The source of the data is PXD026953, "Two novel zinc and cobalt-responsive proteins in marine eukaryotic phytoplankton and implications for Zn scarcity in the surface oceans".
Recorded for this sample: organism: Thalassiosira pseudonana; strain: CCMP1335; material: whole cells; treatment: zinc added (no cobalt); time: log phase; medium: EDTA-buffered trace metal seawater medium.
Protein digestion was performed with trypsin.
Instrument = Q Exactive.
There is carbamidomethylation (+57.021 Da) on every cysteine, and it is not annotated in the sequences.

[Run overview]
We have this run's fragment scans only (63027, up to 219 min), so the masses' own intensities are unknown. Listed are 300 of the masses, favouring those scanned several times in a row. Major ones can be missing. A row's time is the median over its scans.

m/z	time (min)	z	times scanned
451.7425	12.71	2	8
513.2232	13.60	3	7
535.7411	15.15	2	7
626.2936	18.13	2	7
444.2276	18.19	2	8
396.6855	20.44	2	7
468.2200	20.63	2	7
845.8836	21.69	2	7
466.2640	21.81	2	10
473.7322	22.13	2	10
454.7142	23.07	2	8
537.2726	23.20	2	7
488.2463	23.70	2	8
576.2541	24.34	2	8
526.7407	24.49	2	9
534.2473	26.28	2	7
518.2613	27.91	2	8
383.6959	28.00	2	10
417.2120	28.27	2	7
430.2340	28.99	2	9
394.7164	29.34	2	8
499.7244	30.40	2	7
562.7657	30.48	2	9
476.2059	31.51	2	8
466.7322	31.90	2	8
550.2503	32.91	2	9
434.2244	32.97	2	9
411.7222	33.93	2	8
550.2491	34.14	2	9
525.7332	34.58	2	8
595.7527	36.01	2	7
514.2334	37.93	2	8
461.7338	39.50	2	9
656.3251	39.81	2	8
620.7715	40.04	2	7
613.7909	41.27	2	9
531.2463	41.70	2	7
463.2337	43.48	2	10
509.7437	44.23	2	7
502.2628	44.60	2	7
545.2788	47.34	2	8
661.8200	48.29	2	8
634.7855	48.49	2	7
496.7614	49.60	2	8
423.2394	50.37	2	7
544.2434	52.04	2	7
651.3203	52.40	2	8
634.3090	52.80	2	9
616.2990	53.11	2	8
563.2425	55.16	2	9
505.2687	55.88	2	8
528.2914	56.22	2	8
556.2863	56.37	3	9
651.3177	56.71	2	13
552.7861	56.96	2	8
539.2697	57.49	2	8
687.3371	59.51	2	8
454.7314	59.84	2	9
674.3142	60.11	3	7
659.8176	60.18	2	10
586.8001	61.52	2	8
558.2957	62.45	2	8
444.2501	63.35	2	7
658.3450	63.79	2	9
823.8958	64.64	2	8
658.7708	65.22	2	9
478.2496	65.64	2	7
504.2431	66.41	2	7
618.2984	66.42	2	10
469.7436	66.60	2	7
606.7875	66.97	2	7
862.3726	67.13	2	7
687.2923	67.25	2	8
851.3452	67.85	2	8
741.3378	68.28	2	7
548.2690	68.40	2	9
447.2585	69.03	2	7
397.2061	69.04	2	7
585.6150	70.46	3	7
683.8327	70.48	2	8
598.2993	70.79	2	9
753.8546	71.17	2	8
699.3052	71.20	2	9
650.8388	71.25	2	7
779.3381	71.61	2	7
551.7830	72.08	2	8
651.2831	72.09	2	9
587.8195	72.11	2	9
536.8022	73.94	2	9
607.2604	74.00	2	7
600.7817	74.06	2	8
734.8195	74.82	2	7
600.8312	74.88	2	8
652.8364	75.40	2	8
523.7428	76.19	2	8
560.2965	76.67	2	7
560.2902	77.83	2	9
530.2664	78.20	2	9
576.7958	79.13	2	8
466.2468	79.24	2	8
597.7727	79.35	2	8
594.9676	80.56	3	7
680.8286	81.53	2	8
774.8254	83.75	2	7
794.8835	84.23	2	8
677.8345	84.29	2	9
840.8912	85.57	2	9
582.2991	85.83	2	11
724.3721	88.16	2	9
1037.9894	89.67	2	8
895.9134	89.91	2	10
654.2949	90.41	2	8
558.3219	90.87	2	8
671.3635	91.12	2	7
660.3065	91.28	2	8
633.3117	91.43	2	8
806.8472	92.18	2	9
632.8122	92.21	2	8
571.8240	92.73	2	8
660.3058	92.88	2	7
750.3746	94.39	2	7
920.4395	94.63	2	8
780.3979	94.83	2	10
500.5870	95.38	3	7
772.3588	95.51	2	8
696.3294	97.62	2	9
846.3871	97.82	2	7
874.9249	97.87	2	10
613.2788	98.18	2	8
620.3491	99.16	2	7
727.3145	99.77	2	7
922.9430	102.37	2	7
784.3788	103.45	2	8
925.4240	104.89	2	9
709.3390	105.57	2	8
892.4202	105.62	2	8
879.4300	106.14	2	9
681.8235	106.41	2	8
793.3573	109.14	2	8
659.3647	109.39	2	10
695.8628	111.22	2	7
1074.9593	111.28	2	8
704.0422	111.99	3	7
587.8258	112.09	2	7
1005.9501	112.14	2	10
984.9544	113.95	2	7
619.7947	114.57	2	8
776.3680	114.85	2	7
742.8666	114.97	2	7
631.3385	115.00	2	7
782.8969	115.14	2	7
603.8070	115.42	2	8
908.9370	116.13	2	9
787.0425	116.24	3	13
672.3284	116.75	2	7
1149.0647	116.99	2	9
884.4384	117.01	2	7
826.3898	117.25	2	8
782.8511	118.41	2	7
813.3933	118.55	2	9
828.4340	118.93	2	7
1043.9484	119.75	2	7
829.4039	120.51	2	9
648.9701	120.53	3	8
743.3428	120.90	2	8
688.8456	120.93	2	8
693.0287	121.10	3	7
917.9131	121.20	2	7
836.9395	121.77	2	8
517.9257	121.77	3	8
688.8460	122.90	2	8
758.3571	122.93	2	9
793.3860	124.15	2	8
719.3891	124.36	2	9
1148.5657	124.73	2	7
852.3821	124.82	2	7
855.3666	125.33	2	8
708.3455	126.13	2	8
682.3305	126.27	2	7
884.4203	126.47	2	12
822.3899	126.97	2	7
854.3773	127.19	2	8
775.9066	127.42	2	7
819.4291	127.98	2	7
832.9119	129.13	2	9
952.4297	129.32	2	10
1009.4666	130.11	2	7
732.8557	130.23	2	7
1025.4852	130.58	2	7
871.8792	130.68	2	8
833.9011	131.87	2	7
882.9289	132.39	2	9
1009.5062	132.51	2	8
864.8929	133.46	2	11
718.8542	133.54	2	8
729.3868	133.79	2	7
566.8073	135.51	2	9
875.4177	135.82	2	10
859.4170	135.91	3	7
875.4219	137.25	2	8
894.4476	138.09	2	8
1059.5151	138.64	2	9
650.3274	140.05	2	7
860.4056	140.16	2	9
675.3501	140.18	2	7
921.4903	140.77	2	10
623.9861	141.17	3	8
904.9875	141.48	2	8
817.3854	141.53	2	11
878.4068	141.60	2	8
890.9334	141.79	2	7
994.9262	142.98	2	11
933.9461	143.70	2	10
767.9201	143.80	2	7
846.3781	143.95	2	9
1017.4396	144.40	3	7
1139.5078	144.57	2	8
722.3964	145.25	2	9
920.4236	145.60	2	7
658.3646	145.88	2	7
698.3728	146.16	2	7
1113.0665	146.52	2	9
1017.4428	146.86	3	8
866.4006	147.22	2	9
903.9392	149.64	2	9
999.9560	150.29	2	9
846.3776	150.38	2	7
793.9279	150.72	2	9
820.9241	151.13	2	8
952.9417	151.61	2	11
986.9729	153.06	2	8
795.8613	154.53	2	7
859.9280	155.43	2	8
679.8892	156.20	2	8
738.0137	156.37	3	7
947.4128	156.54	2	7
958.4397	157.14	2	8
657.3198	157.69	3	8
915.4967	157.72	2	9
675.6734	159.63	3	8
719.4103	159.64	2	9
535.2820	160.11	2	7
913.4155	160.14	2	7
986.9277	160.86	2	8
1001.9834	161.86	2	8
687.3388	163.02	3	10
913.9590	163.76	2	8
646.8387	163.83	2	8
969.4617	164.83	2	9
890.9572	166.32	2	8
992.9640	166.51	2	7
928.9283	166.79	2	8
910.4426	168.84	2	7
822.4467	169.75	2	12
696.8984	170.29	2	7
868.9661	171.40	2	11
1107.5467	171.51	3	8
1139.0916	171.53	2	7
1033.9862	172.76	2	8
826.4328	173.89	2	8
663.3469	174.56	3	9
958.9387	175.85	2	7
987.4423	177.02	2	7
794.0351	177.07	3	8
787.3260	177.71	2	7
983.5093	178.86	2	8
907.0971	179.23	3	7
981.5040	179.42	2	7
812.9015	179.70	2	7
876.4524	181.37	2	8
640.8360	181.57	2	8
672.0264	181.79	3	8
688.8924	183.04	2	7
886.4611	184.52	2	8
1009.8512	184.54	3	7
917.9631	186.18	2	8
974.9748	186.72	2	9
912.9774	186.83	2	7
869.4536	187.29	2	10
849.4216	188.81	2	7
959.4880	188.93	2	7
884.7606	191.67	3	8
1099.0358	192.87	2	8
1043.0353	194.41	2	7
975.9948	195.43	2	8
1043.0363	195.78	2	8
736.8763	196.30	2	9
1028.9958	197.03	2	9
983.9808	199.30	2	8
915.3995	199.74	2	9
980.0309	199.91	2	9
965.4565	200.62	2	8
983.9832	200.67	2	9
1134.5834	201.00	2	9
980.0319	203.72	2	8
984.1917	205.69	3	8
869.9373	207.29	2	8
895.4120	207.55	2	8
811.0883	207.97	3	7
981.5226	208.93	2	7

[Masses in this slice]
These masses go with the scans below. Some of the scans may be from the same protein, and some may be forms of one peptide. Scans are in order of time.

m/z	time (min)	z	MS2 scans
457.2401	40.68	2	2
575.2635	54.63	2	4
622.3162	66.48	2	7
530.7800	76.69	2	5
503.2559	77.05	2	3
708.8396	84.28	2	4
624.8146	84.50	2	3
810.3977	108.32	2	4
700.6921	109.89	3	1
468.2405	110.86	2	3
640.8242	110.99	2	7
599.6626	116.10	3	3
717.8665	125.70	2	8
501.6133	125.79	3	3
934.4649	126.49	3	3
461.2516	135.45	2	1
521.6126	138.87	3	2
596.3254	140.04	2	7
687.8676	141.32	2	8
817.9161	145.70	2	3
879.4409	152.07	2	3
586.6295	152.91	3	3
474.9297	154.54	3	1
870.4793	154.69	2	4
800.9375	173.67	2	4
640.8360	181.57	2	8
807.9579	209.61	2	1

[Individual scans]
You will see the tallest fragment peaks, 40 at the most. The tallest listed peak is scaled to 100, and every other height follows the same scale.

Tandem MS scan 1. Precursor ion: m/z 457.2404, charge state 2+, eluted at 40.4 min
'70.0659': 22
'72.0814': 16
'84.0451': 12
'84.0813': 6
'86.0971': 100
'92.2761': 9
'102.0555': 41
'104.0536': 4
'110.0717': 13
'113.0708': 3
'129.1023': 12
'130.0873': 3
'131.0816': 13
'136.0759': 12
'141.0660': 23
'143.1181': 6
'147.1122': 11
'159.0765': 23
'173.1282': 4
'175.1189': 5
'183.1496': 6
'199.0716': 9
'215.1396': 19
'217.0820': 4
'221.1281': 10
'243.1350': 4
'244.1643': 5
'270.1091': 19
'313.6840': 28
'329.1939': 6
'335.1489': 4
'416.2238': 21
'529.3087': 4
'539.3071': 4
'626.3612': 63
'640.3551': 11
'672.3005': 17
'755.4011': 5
Shortlist: {"ASEPLSGPR": 0.99}
Fragment ions:
P immonium: 70.07
E-H2O immonium: 84.05
L/I immonium: 86.10
E immonium: 102.06
a2: 131.08
b2-H2O: 141.07
b2: 159.08
y1: 175.12
internal SE-H2O: 199.07
internal SE: 217.08
b3-H2O: 270.11
y6++: 313.68
y3: 329.19
y4: 416.22
y5: 529.31
y6: 626.36
y7: 755.40

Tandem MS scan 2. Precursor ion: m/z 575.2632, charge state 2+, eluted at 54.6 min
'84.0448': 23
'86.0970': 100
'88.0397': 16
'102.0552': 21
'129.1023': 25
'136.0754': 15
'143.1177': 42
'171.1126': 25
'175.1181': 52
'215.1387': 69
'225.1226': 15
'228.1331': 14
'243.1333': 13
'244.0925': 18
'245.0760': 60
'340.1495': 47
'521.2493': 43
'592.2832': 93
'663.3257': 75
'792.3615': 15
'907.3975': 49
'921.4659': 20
Shortlist: {"ELDEAASCVR": 0.99}
Fragment ions:
E-H2O immonium: 84.04
L/I immonium: 86.10
D immonium: 88.04
a1: 102.06
y1: 175.12
a2: 215.14
b2-H2O: 225.12
b2: 243.13
internal DE: 245.08
b3-H2O: 340.15
y4: 521.25
y5: 592.28
y6: 663.33
y7: 792.36
y8: 907.40

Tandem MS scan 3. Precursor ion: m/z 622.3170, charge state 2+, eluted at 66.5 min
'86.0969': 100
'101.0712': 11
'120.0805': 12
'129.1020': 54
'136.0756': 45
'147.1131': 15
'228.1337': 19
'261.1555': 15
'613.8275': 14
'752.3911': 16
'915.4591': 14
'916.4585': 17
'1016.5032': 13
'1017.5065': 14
Shortlist: {"INTYYQTVNK": 0.99}
Fragment ions:
L/I immonium: 86.10
Q immonium: 101.07
y1-H2O: 129.10
Y immonium: 136.08
y1: 147.11
b2: 228.13
y2: 261.16
y6: 752.39
y7: 915.46
y8: 1016.50
y8 M+1: 1017.51

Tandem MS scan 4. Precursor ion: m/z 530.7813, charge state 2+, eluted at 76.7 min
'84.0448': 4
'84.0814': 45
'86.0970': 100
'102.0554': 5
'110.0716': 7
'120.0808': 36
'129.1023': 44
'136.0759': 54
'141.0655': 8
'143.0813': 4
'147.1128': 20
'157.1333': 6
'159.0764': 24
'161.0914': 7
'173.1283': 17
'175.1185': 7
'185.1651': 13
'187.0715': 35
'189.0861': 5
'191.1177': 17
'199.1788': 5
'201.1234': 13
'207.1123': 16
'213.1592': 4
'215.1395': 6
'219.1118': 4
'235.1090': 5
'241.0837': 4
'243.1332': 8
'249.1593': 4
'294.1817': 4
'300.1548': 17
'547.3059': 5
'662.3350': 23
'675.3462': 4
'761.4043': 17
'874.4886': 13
Shortlist: {"GELVDSEALK": 0.99}
Fragment ions:
E-H2O immonium: 84.04
K-NH3 immonium: 84.08
L/I immonium: 86.10
E immonium: 102.06
y1-H2O: 129.10
y1: 147.11
a2: 159.08
internal LV-CO: 185.17
b2: 187.07
internal LV: 213.16
internal EL-CO: 215.14
internal EL: 243.13
b3: 300.15
y5: 547.31
y6: 662.34
y7: 761.40
y8: 874.49

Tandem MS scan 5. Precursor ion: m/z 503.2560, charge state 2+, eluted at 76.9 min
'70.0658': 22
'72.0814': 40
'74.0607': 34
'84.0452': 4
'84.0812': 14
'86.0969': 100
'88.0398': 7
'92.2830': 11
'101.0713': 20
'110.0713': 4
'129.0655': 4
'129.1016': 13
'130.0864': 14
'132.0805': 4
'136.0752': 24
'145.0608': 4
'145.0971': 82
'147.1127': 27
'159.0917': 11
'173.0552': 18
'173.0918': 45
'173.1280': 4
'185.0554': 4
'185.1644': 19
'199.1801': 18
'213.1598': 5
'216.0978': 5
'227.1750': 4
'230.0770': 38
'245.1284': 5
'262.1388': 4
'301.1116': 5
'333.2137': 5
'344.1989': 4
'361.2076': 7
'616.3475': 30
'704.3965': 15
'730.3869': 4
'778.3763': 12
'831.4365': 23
Shortlist: {"DGGAPFVVDK isolated at M+1": 0.99}
Fragment ions:
P immonium: 70.07
V immonium: 72.08
K-NH3 immonium: 84.08
a1: 88.04
y1-H2O: 129.10
y1-NH3: 130.09
a2: 145.06
y1: 147.11
b2: 173.06
b3: 230.08
y2: 262.14
b4: 301.11
internal PFV: 344.20
y3: 361.21
y6: 704.40

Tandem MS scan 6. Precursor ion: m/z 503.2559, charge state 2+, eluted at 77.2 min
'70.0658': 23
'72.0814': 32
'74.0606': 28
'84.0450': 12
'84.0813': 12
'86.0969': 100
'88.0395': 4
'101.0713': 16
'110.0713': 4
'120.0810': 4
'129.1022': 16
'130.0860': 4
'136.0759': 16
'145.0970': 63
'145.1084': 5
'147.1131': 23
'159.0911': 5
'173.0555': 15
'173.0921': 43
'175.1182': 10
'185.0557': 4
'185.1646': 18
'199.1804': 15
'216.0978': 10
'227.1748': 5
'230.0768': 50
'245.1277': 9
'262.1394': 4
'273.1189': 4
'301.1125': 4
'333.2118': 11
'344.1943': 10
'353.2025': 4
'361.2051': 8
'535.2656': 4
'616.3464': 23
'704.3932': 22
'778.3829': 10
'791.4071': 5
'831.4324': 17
Shortlist: {"DGGAPFVVDK isolated at M+1": 0.99}
Fragment ions:
P immonium: 70.07
V immonium: 72.08
K-NH3 immonium: 84.08
a1: 88.04
F immonium: 120.08
y1-H2O: 129.10
y1-NH3: 130.09
y1: 147.11
b2: 173.06
b3: 230.08
y2: 262.14
a4: 273.12
b4: 301.11
y6-NH3++: 344.19
y3: 361.21
y6: 704.39

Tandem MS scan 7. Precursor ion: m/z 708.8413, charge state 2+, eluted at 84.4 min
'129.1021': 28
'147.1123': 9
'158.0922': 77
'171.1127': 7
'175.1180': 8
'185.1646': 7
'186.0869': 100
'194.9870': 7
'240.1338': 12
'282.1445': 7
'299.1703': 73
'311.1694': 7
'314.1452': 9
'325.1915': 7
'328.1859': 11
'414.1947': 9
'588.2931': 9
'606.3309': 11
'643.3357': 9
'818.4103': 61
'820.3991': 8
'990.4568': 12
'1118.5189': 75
Shortlist: {"NAIGAGDPDASIGMK": 0.90}
Fragment ions:
y1-H2O: 129.10
y1: 147.11
a2: 158.09
internal IG: 171.11
b2: 186.09
b3-NH3: 282.14
b3: 299.17
y6: 606.33
y8: 818.41
y10: 990.46
y12: 1118.52

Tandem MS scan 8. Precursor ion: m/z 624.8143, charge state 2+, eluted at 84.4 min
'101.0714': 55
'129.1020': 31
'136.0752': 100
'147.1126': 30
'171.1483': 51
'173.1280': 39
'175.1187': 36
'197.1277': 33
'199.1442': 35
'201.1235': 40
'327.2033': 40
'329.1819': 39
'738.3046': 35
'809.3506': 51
Shortlist: {"VVQLATEMSDR": 0.99}
Fragment ions:
Q immonium: 101.07
a2: 171.15
y1: 175.12
b2: 199.14
b3: 327.20
y6: 738.30
y7: 809.35

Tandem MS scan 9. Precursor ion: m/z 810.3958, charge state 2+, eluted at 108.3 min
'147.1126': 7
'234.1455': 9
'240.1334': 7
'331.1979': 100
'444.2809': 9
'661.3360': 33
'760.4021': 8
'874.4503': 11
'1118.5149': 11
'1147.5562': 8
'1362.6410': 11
Shortlist: {"GSLGGTCLNVGCIPSK": 0.99}
Fragment ions:
y1: 147.11
y2: 234.15
b3-H2O: 240.13
y3: 331.20
y4: 444.28
y6: 661.34
y7: 760.40
y8: 874.45
y10: 1147.56
y13: 1362.64

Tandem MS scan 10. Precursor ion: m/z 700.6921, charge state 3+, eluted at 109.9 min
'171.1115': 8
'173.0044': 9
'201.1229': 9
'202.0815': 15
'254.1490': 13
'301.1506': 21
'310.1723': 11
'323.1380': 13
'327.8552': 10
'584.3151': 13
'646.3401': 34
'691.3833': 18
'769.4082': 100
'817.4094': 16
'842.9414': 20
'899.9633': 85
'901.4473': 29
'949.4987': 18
Shortlist: {"NSVNFPSASLPNRPENSIR isolated at M+1": 0.60, "something else": 0.40}
Fragment ions:
internal SL: 201.12
b2: 202.08
b3: 301.15
y14++: 769.41
y15++: 842.94
y16++: 899.96
y17++: 949.50

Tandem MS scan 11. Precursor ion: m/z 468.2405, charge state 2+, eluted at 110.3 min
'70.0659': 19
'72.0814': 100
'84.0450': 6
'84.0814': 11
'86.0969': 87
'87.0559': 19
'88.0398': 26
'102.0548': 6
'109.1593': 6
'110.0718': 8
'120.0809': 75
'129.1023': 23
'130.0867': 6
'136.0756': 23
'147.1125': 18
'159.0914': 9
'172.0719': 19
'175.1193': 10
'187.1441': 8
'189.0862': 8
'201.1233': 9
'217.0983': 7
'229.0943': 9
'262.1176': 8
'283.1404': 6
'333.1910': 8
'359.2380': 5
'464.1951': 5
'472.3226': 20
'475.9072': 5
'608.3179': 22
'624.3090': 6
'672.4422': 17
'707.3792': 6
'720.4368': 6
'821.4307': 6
Shortlist: {"NGGVGAFWK": 0.99}
Fragment ions:
V immonium: 72.08
K-NH3 immonium: 84.08
a1: 87.06
F immonium: 120.08
y1-H2O: 129.10
y1-NH3: 130.09
y1: 147.11
W immonium: 159.09
b2: 172.07
b3: 229.09
y2: 333.19
y5: 608.32
y6: 707.38
y8: 821.43

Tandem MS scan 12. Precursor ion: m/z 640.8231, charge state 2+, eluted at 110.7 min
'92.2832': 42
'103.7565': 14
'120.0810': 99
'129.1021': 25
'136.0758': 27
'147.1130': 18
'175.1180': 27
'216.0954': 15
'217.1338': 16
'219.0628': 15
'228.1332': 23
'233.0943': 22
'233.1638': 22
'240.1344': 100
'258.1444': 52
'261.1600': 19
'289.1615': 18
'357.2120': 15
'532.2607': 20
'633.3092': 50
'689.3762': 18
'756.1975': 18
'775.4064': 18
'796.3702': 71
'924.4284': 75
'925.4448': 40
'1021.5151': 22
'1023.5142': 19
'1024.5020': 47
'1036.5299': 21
Shortlist: {"GSIVQYTGWNR": 0.99}
Fragment ions:
Y immonium: 136.08
y1: 175.12
internal VQ: 228.13
b3-H2O: 240.13
b3: 258.14
y2: 289.16
b4: 357.21
y4: 532.26
y5: 633.31
y6: 796.37
y7: 924.43

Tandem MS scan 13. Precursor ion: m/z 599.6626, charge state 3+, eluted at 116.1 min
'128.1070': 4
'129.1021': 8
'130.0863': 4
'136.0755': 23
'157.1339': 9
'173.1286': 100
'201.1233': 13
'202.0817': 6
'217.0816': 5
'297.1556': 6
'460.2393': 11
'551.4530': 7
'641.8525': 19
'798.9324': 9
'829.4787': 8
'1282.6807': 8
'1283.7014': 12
Shortlist: {"TVGGSLPGLDAIQKPSEK": 0.60, "something else": 0.40}
Fragment ions:
y1-H2O: 129.10
y1-NH3: 130.09
a2: 173.13
b2: 201.12
internal GGS: 202.08
internal SE: 217.08
b4-H2O: 297.16
y4: 460.24
y12++: 641.85
y16++: 798.93
y7: 829.48

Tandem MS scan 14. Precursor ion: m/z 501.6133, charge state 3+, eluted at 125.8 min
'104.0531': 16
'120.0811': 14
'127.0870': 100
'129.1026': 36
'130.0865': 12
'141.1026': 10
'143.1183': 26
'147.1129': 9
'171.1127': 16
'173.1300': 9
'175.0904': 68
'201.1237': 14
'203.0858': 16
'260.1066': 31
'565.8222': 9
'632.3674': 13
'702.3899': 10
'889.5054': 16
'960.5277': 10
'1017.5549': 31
Shortlist: {"AMGLLGAGTVDELKK": 0.99}
Fragment ions:
M immonium: 104.05
y1-H2O: 129.10
y1-NH3: 130.09
internal GL-CO: 143.12
y1: 147.11
internal GL: 171.11
internal TV-CO: 173.13
a2: 175.09
internal TV: 201.12
b2: 203.09
b3: 260.11
y11++: 565.82
y5: 632.37
y8: 889.51
y9: 960.53
y10: 1017.55

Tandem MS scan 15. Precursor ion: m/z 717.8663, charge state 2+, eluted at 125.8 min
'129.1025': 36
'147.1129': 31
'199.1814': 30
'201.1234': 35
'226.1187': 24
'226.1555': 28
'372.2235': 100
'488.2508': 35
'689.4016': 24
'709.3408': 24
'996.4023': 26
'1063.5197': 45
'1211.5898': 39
Shortlist: {"KPDFDAFIEPQK": 0.90}
Fragment ions:
y1-H2O: 129.10
y1: 147.11
internal PQ: 226.12
b2: 226.16
y3: 372.22
b4: 488.25
b9: 1063.52

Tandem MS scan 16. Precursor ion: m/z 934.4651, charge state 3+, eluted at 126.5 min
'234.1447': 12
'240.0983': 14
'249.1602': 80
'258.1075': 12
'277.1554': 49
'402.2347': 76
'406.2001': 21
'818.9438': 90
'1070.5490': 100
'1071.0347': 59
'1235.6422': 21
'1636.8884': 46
Shortlist: {"YLEQQSEESAPPELKEEDLALPASK": 0.90}
Fragment ions:
y2: 234.14
internal EQ-H2O: 240.10
a2: 249.16
internal EQ: 258.11
b2: 277.16
y4: 402.23
b3: 406.20
y15++: 818.94
y20++: 1070.55
y15: 1636.89

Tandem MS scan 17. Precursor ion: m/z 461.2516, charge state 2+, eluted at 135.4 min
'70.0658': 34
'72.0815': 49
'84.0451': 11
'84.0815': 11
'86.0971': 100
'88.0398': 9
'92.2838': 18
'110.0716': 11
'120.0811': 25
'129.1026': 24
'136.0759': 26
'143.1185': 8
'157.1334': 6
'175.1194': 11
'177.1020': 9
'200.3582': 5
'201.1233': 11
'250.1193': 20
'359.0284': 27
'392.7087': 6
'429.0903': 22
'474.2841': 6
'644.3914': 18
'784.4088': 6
Shortlist: not identified

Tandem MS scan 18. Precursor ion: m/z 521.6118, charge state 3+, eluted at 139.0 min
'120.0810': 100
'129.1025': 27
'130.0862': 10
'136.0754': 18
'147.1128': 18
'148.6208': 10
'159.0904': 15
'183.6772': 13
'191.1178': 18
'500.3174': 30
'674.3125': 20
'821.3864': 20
Shortlist: {"KPDFDAFIEPQKK": 0.90}
Fragment ions:
F immonium: 120.08
y1-H2O: 129.10
y1-NH3: 130.09
y1: 147.11
y4: 500.32
b6: 674.31
b7: 821.39

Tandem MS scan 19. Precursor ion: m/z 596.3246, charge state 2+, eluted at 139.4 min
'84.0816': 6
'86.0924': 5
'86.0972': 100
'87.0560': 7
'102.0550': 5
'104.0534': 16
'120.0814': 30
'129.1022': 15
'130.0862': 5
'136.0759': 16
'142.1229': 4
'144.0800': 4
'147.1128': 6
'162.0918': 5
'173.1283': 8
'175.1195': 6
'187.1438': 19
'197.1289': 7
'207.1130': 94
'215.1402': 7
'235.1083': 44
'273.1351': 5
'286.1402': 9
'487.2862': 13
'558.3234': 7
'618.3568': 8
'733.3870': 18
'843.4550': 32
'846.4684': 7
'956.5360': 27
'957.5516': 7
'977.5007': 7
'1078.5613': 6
Shortlist: {"ITMLDGVLSSR": 0.99}
Fragment ions:
L/I immonium: 86.10
M immonium: 104.05
y1: 175.12
a2: 187.14
b2-H2O: 197.13
b2: 215.14
internal LDG: 286.14
y6: 618.36
y7: 733.39
b8: 843.46
y8: 846.47
y9: 977.50
y10: 1078.56

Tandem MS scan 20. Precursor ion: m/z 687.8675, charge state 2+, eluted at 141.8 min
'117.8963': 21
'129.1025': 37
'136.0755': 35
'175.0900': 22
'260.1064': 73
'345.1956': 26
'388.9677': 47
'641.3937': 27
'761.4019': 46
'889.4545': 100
Against scan 14, this peptide measures about 128.10 Da lighter. Recurring here: scan 14's b3. Moved by the same mass: scan 14's y8 to 761.40 (y7 here), y10 to 889.45 (y9 here).
Shortlist: {"AMGLLGAGTVDELK": 0.60, "something else": 0.40}
Fragment ions:
y1-H2O: 129.10
a2: 175.09
b3: 260.11
y7: 761.40
y9: 889.45

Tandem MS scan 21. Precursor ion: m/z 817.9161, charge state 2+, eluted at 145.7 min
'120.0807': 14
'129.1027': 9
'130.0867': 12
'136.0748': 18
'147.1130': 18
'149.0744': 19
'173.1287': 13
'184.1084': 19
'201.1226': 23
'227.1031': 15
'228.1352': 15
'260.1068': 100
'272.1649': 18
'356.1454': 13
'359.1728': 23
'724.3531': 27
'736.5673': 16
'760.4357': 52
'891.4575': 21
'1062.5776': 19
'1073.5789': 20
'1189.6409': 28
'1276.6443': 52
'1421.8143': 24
Shortlist: {"MQVSGAGIGETVAGVMK": 0.90}
Fragment ions:
y1-H2O: 129.10
y1-NH3: 130.09
y1: 147.11
internal TV-CO: 173.13
internal TV: 201.12
internal QV: 228.14
b2: 260.11
b3: 359.17
y9: 891.46
y13: 1189.64
y14: 1276.64

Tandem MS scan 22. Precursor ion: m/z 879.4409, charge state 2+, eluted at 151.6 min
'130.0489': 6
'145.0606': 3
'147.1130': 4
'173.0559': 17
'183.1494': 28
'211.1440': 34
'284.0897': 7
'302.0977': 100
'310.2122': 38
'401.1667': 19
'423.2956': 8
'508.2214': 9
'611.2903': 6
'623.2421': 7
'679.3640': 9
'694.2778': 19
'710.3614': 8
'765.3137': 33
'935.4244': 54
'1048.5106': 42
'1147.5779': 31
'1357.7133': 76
Shortlist: {"DGEVPIVIGLAADSGCGK": 0.99}
Fragment ions:
a2: 145.06
y1: 147.11
b2: 173.06
internal PI-CO: 183.15
internal PI: 211.14
b3-H2O: 284.09
b3: 302.10
internal VPI: 310.21
b4: 401.17
internal PIVI: 423.30
y5: 508.22
y6: 623.24
y14++: 679.36
y7: 694.28
y8: 765.31
y10: 935.42
y11: 1048.51
y12: 1147.58
y14: 1357.71

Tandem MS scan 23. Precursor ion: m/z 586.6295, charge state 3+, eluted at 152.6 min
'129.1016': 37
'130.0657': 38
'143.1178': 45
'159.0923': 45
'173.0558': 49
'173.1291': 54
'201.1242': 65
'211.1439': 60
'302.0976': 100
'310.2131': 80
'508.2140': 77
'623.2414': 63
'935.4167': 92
Same neutral mass as scan 22, at another charge. Recurring here: scan 22's b2, b3, y5, y6 and y10.
Shortlist: {"DGEVPIVIGLAADSGCGK": 0.90}
Fragment ions:
y1-H2O: 129.10
b2: 173.06
internal PI: 211.14
b3: 302.10
internal VPI: 310.21
y5: 508.21
y6: 623.24
y10: 935.42

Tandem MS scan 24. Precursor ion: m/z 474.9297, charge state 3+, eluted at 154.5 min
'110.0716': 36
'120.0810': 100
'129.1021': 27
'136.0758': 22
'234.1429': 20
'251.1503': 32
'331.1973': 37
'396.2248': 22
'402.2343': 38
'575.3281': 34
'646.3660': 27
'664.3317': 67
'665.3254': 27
Shortlist: {"HIPLNALFDAPSK": 0.99}
Fragment ions:
H immonium: 110.07
F immonium: 120.08
y1-H2O: 129.10
y2: 234.14
b2: 251.15
y3: 331.20
internal PLNA: 396.22
y4: 402.23
b5: 575.33
b6: 646.37
y6: 664.33

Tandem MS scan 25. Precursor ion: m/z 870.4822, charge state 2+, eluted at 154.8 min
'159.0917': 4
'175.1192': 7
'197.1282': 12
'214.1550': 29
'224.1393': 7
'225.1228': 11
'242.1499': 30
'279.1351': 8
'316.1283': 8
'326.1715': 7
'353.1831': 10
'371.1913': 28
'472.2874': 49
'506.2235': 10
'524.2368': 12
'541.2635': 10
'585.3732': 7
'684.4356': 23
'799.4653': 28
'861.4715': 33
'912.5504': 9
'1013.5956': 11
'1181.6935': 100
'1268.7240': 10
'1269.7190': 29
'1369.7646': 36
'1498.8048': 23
Shortlist: {"QLETSPATIDVLPSIR": 0.99}
Fragment ions:
y1: 175.12
a2: 214.16
b2-H2O: 224.14
b2-NH3: 225.12
b2: 242.15
b3-H2O: 353.18
b3: 371.19
y4: 472.29
b5-H2O: 541.26
y5: 585.37
y6: 684.44
y7: 799.47
p-H2O++: 861.47
y8: 912.55
y9: 1013.60
y11: 1181.69
y12: 1268.72
y13: 1369.76
y14: 1498.80

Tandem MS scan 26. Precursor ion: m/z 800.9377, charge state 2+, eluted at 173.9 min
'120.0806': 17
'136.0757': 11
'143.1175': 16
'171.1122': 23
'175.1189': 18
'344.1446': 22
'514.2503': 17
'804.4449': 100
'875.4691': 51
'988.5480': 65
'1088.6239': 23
Shortlist: {"AVVDEVLAPAFLSNR": 0.90}
Fragment ions:
F immonium: 120.08
a2: 143.12
b2: 171.11
y1: 175.12
internal VDE: 344.14
b5: 514.25
y7: 804.44
y8: 875.47
y9: 988.55

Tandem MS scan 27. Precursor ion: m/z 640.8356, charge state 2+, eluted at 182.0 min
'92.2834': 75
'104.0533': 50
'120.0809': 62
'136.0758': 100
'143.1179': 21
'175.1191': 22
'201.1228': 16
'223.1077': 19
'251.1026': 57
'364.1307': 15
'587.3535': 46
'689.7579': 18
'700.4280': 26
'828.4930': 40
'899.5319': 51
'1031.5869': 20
Shortlist: {"YSMAQIVEAIR": 0.99}
Fragment ions:
M immonium: 104.05
Y immonium: 136.08
y1: 175.12
a2: 223.11
b2: 251.10
b3-H2O: 364.13
y5: 587.35
y7: 828.49
y8: 899.53

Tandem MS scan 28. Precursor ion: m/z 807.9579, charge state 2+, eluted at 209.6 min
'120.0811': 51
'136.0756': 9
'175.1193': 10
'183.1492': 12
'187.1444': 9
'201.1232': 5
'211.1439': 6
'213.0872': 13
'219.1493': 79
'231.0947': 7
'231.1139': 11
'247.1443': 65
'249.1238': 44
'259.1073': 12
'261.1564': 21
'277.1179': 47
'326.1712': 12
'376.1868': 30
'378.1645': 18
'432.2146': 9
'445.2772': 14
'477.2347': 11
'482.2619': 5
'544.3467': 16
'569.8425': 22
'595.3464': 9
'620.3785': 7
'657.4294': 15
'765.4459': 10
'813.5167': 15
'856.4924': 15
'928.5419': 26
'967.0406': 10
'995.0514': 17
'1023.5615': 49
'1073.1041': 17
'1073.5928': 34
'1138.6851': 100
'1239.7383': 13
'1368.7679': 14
Shortlist: {"VFETPIDGVIVALGGK": 0.99}
Fragment ions:
F immonium: 120.08
internal PI-CO: 183.15
internal PI: 211.14
a2: 219.15
b2: 247.14
internal FE-CO: 249.12
internal FE-H2O: 259.11
y3: 261.16
internal FE: 277.12
internal PID: 326.17
b3: 376.19
internal FET: 378.16
y5: 445.28
b4: 477.23
internal PIDGV: 482.26
y6: 544.35
y12++: 569.84
internal PIDGVI: 595.35
y7: 657.43
y9: 813.52
y10: 928.54
y12: 1138.69
y13: 1239.74
y14: 1368.77

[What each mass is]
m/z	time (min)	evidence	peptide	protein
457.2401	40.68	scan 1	ASEPLSGPR	Uncharacterized protein (B8C429)
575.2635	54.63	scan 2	ELDEAASCVR	MI domain-containing protein (B8CGN8)
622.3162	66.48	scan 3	INTYYQTVNK	Mitofilin (B8LD99)
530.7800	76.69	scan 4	GELVDSEALK	phosphoglycerate dehydrogenase (B8LCI4)
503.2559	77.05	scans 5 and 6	DGGAPFVVDK isolated at M+1	EF-hand domain-containing protein (B8BX37)
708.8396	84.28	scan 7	NAIGAGDPDASIGMK	Mitochondrial carrier protein (B8BSF4)
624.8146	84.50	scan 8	VVQLATEMSDR	Mitofilin (B8LD99)
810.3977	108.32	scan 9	GSLGGTCLNVGCIPSK	LPD
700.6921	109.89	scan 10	NSVNFPSASLPNRPENSIR isolated at M+1 (uncertain)	phosphoglycerate dehydrogenase (B8LCI4), if the peptide is right
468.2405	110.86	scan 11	NGGVGAFWK	Mitochondrial carrier protein (B8BSF4)
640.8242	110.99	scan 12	GSIVQYTGWNR	Mitochondrial carrier protein (B8BSF4)
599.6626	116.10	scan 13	TVGGSLPGLDAIQKPSEK (uncertain)	Uncharacterized protein (B8C429), if the peptide is right
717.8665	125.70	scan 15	KPDFDAFIEPQK	PRK1
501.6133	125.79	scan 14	AMGLLGAGTVDELKK	L-lactate dehydrogenase (B8BXJ5)
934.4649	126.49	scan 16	YLEQQSEESAPPELKEEDLALPASK	EF-hand domain-containing protein (B8BX37)
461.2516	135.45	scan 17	unlabelled	-
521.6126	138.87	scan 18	KPDFDAFIEPQKK	PRK1
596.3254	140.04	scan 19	ITMLDGVLSSR	phosphoglycerate dehydrogenase (B8LCI4)
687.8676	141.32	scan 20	AMGLLGAGTVDELK (uncertain)	L-lactate dehydrogenase (B8BXJ5), if the peptide is right
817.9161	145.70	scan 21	MQVSGAGIGETVAGVMK	Mitochondrial carrier protein (B8BSF4)
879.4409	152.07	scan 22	DGEVPIVIGLAADSGCGK	PRK1
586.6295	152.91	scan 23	DGEVPIVIGLAADSGCGK	PRK1
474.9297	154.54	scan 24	HIPLNALFDAPSK	L-lactate dehydrogenase (B8BXJ5)
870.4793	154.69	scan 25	QLETSPATIDVLPSIR	L-lactate dehydrogenase (B8BXJ5)
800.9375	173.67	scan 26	AVVDEVLAPAFLSNR	MI domain-containing protein (B8CGN8)
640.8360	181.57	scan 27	YSMAQIVEAIR	L-lactate dehydrogenase (B8BXJ5)
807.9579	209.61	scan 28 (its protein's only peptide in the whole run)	VFETPIDGVIVALGGK	NAD(P)-binding domain-containing protein (B8CBE7) (rests on one peptide)

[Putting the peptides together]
- Scans 2 and 26: 2 peptides of MI domain-containing protein (THAPSDRAFT_264946, B8CGN8, Thalassiosira pseudonana). These scans cover residues 166-180 and 237-246 of its 345 residues.
- Scans 3 and 8: 2 peptides of Mitofilin (THAPSDRAFT_11175, B8LD99, Thalassiosira pseudonana). These scans cover residues 209-218 and 305-315 of its 648 residues.
- Scans 4 and 19: 2 peptides of phosphoglycerate dehydrogenase (THAPSDRAFT_25130, B8LCI4, Thalassiosira pseudonana). These scans cover residues 289-298 and 438-448 of its 468 residues. Scan 10 may belong here too.
- Scans 5, 6 and 16: 2 peptides of EF-hand domain-containing protein (THAPSDRAFT_21640, B8BX37, Thalassiosira pseudonana). These scans cover residues 232-241 and 492-516 of its 560 residues.
- Scans 7, 11, 12 and 21: 4 peptides of Mitochondrial carrier protein (THAPSDRAFT_21069, B8BSF4, Thalassiosira pseudonana). These scans cover residues 37-62, 87-101 and 178-188 of its 282 residues.
- Scans 14, 24, 25 and 27: 4 peptides of L-lactate dehydrogenase (THAPSDRAFT_3353, B8BXJ5, Thalassiosira pseudonana). These scans cover residues 16-28, 210-220, 307-322 and 386-400 of its 431 residues. Scan 20 may belong here too.
- Scans 15, 18, 22 and 23: 3 peptides of Phosphoribulokinase (PRK1, B8BZ40, Thalassiosira pseudonana). These scans cover residues 34-51 and 217-229 of its 389 residues.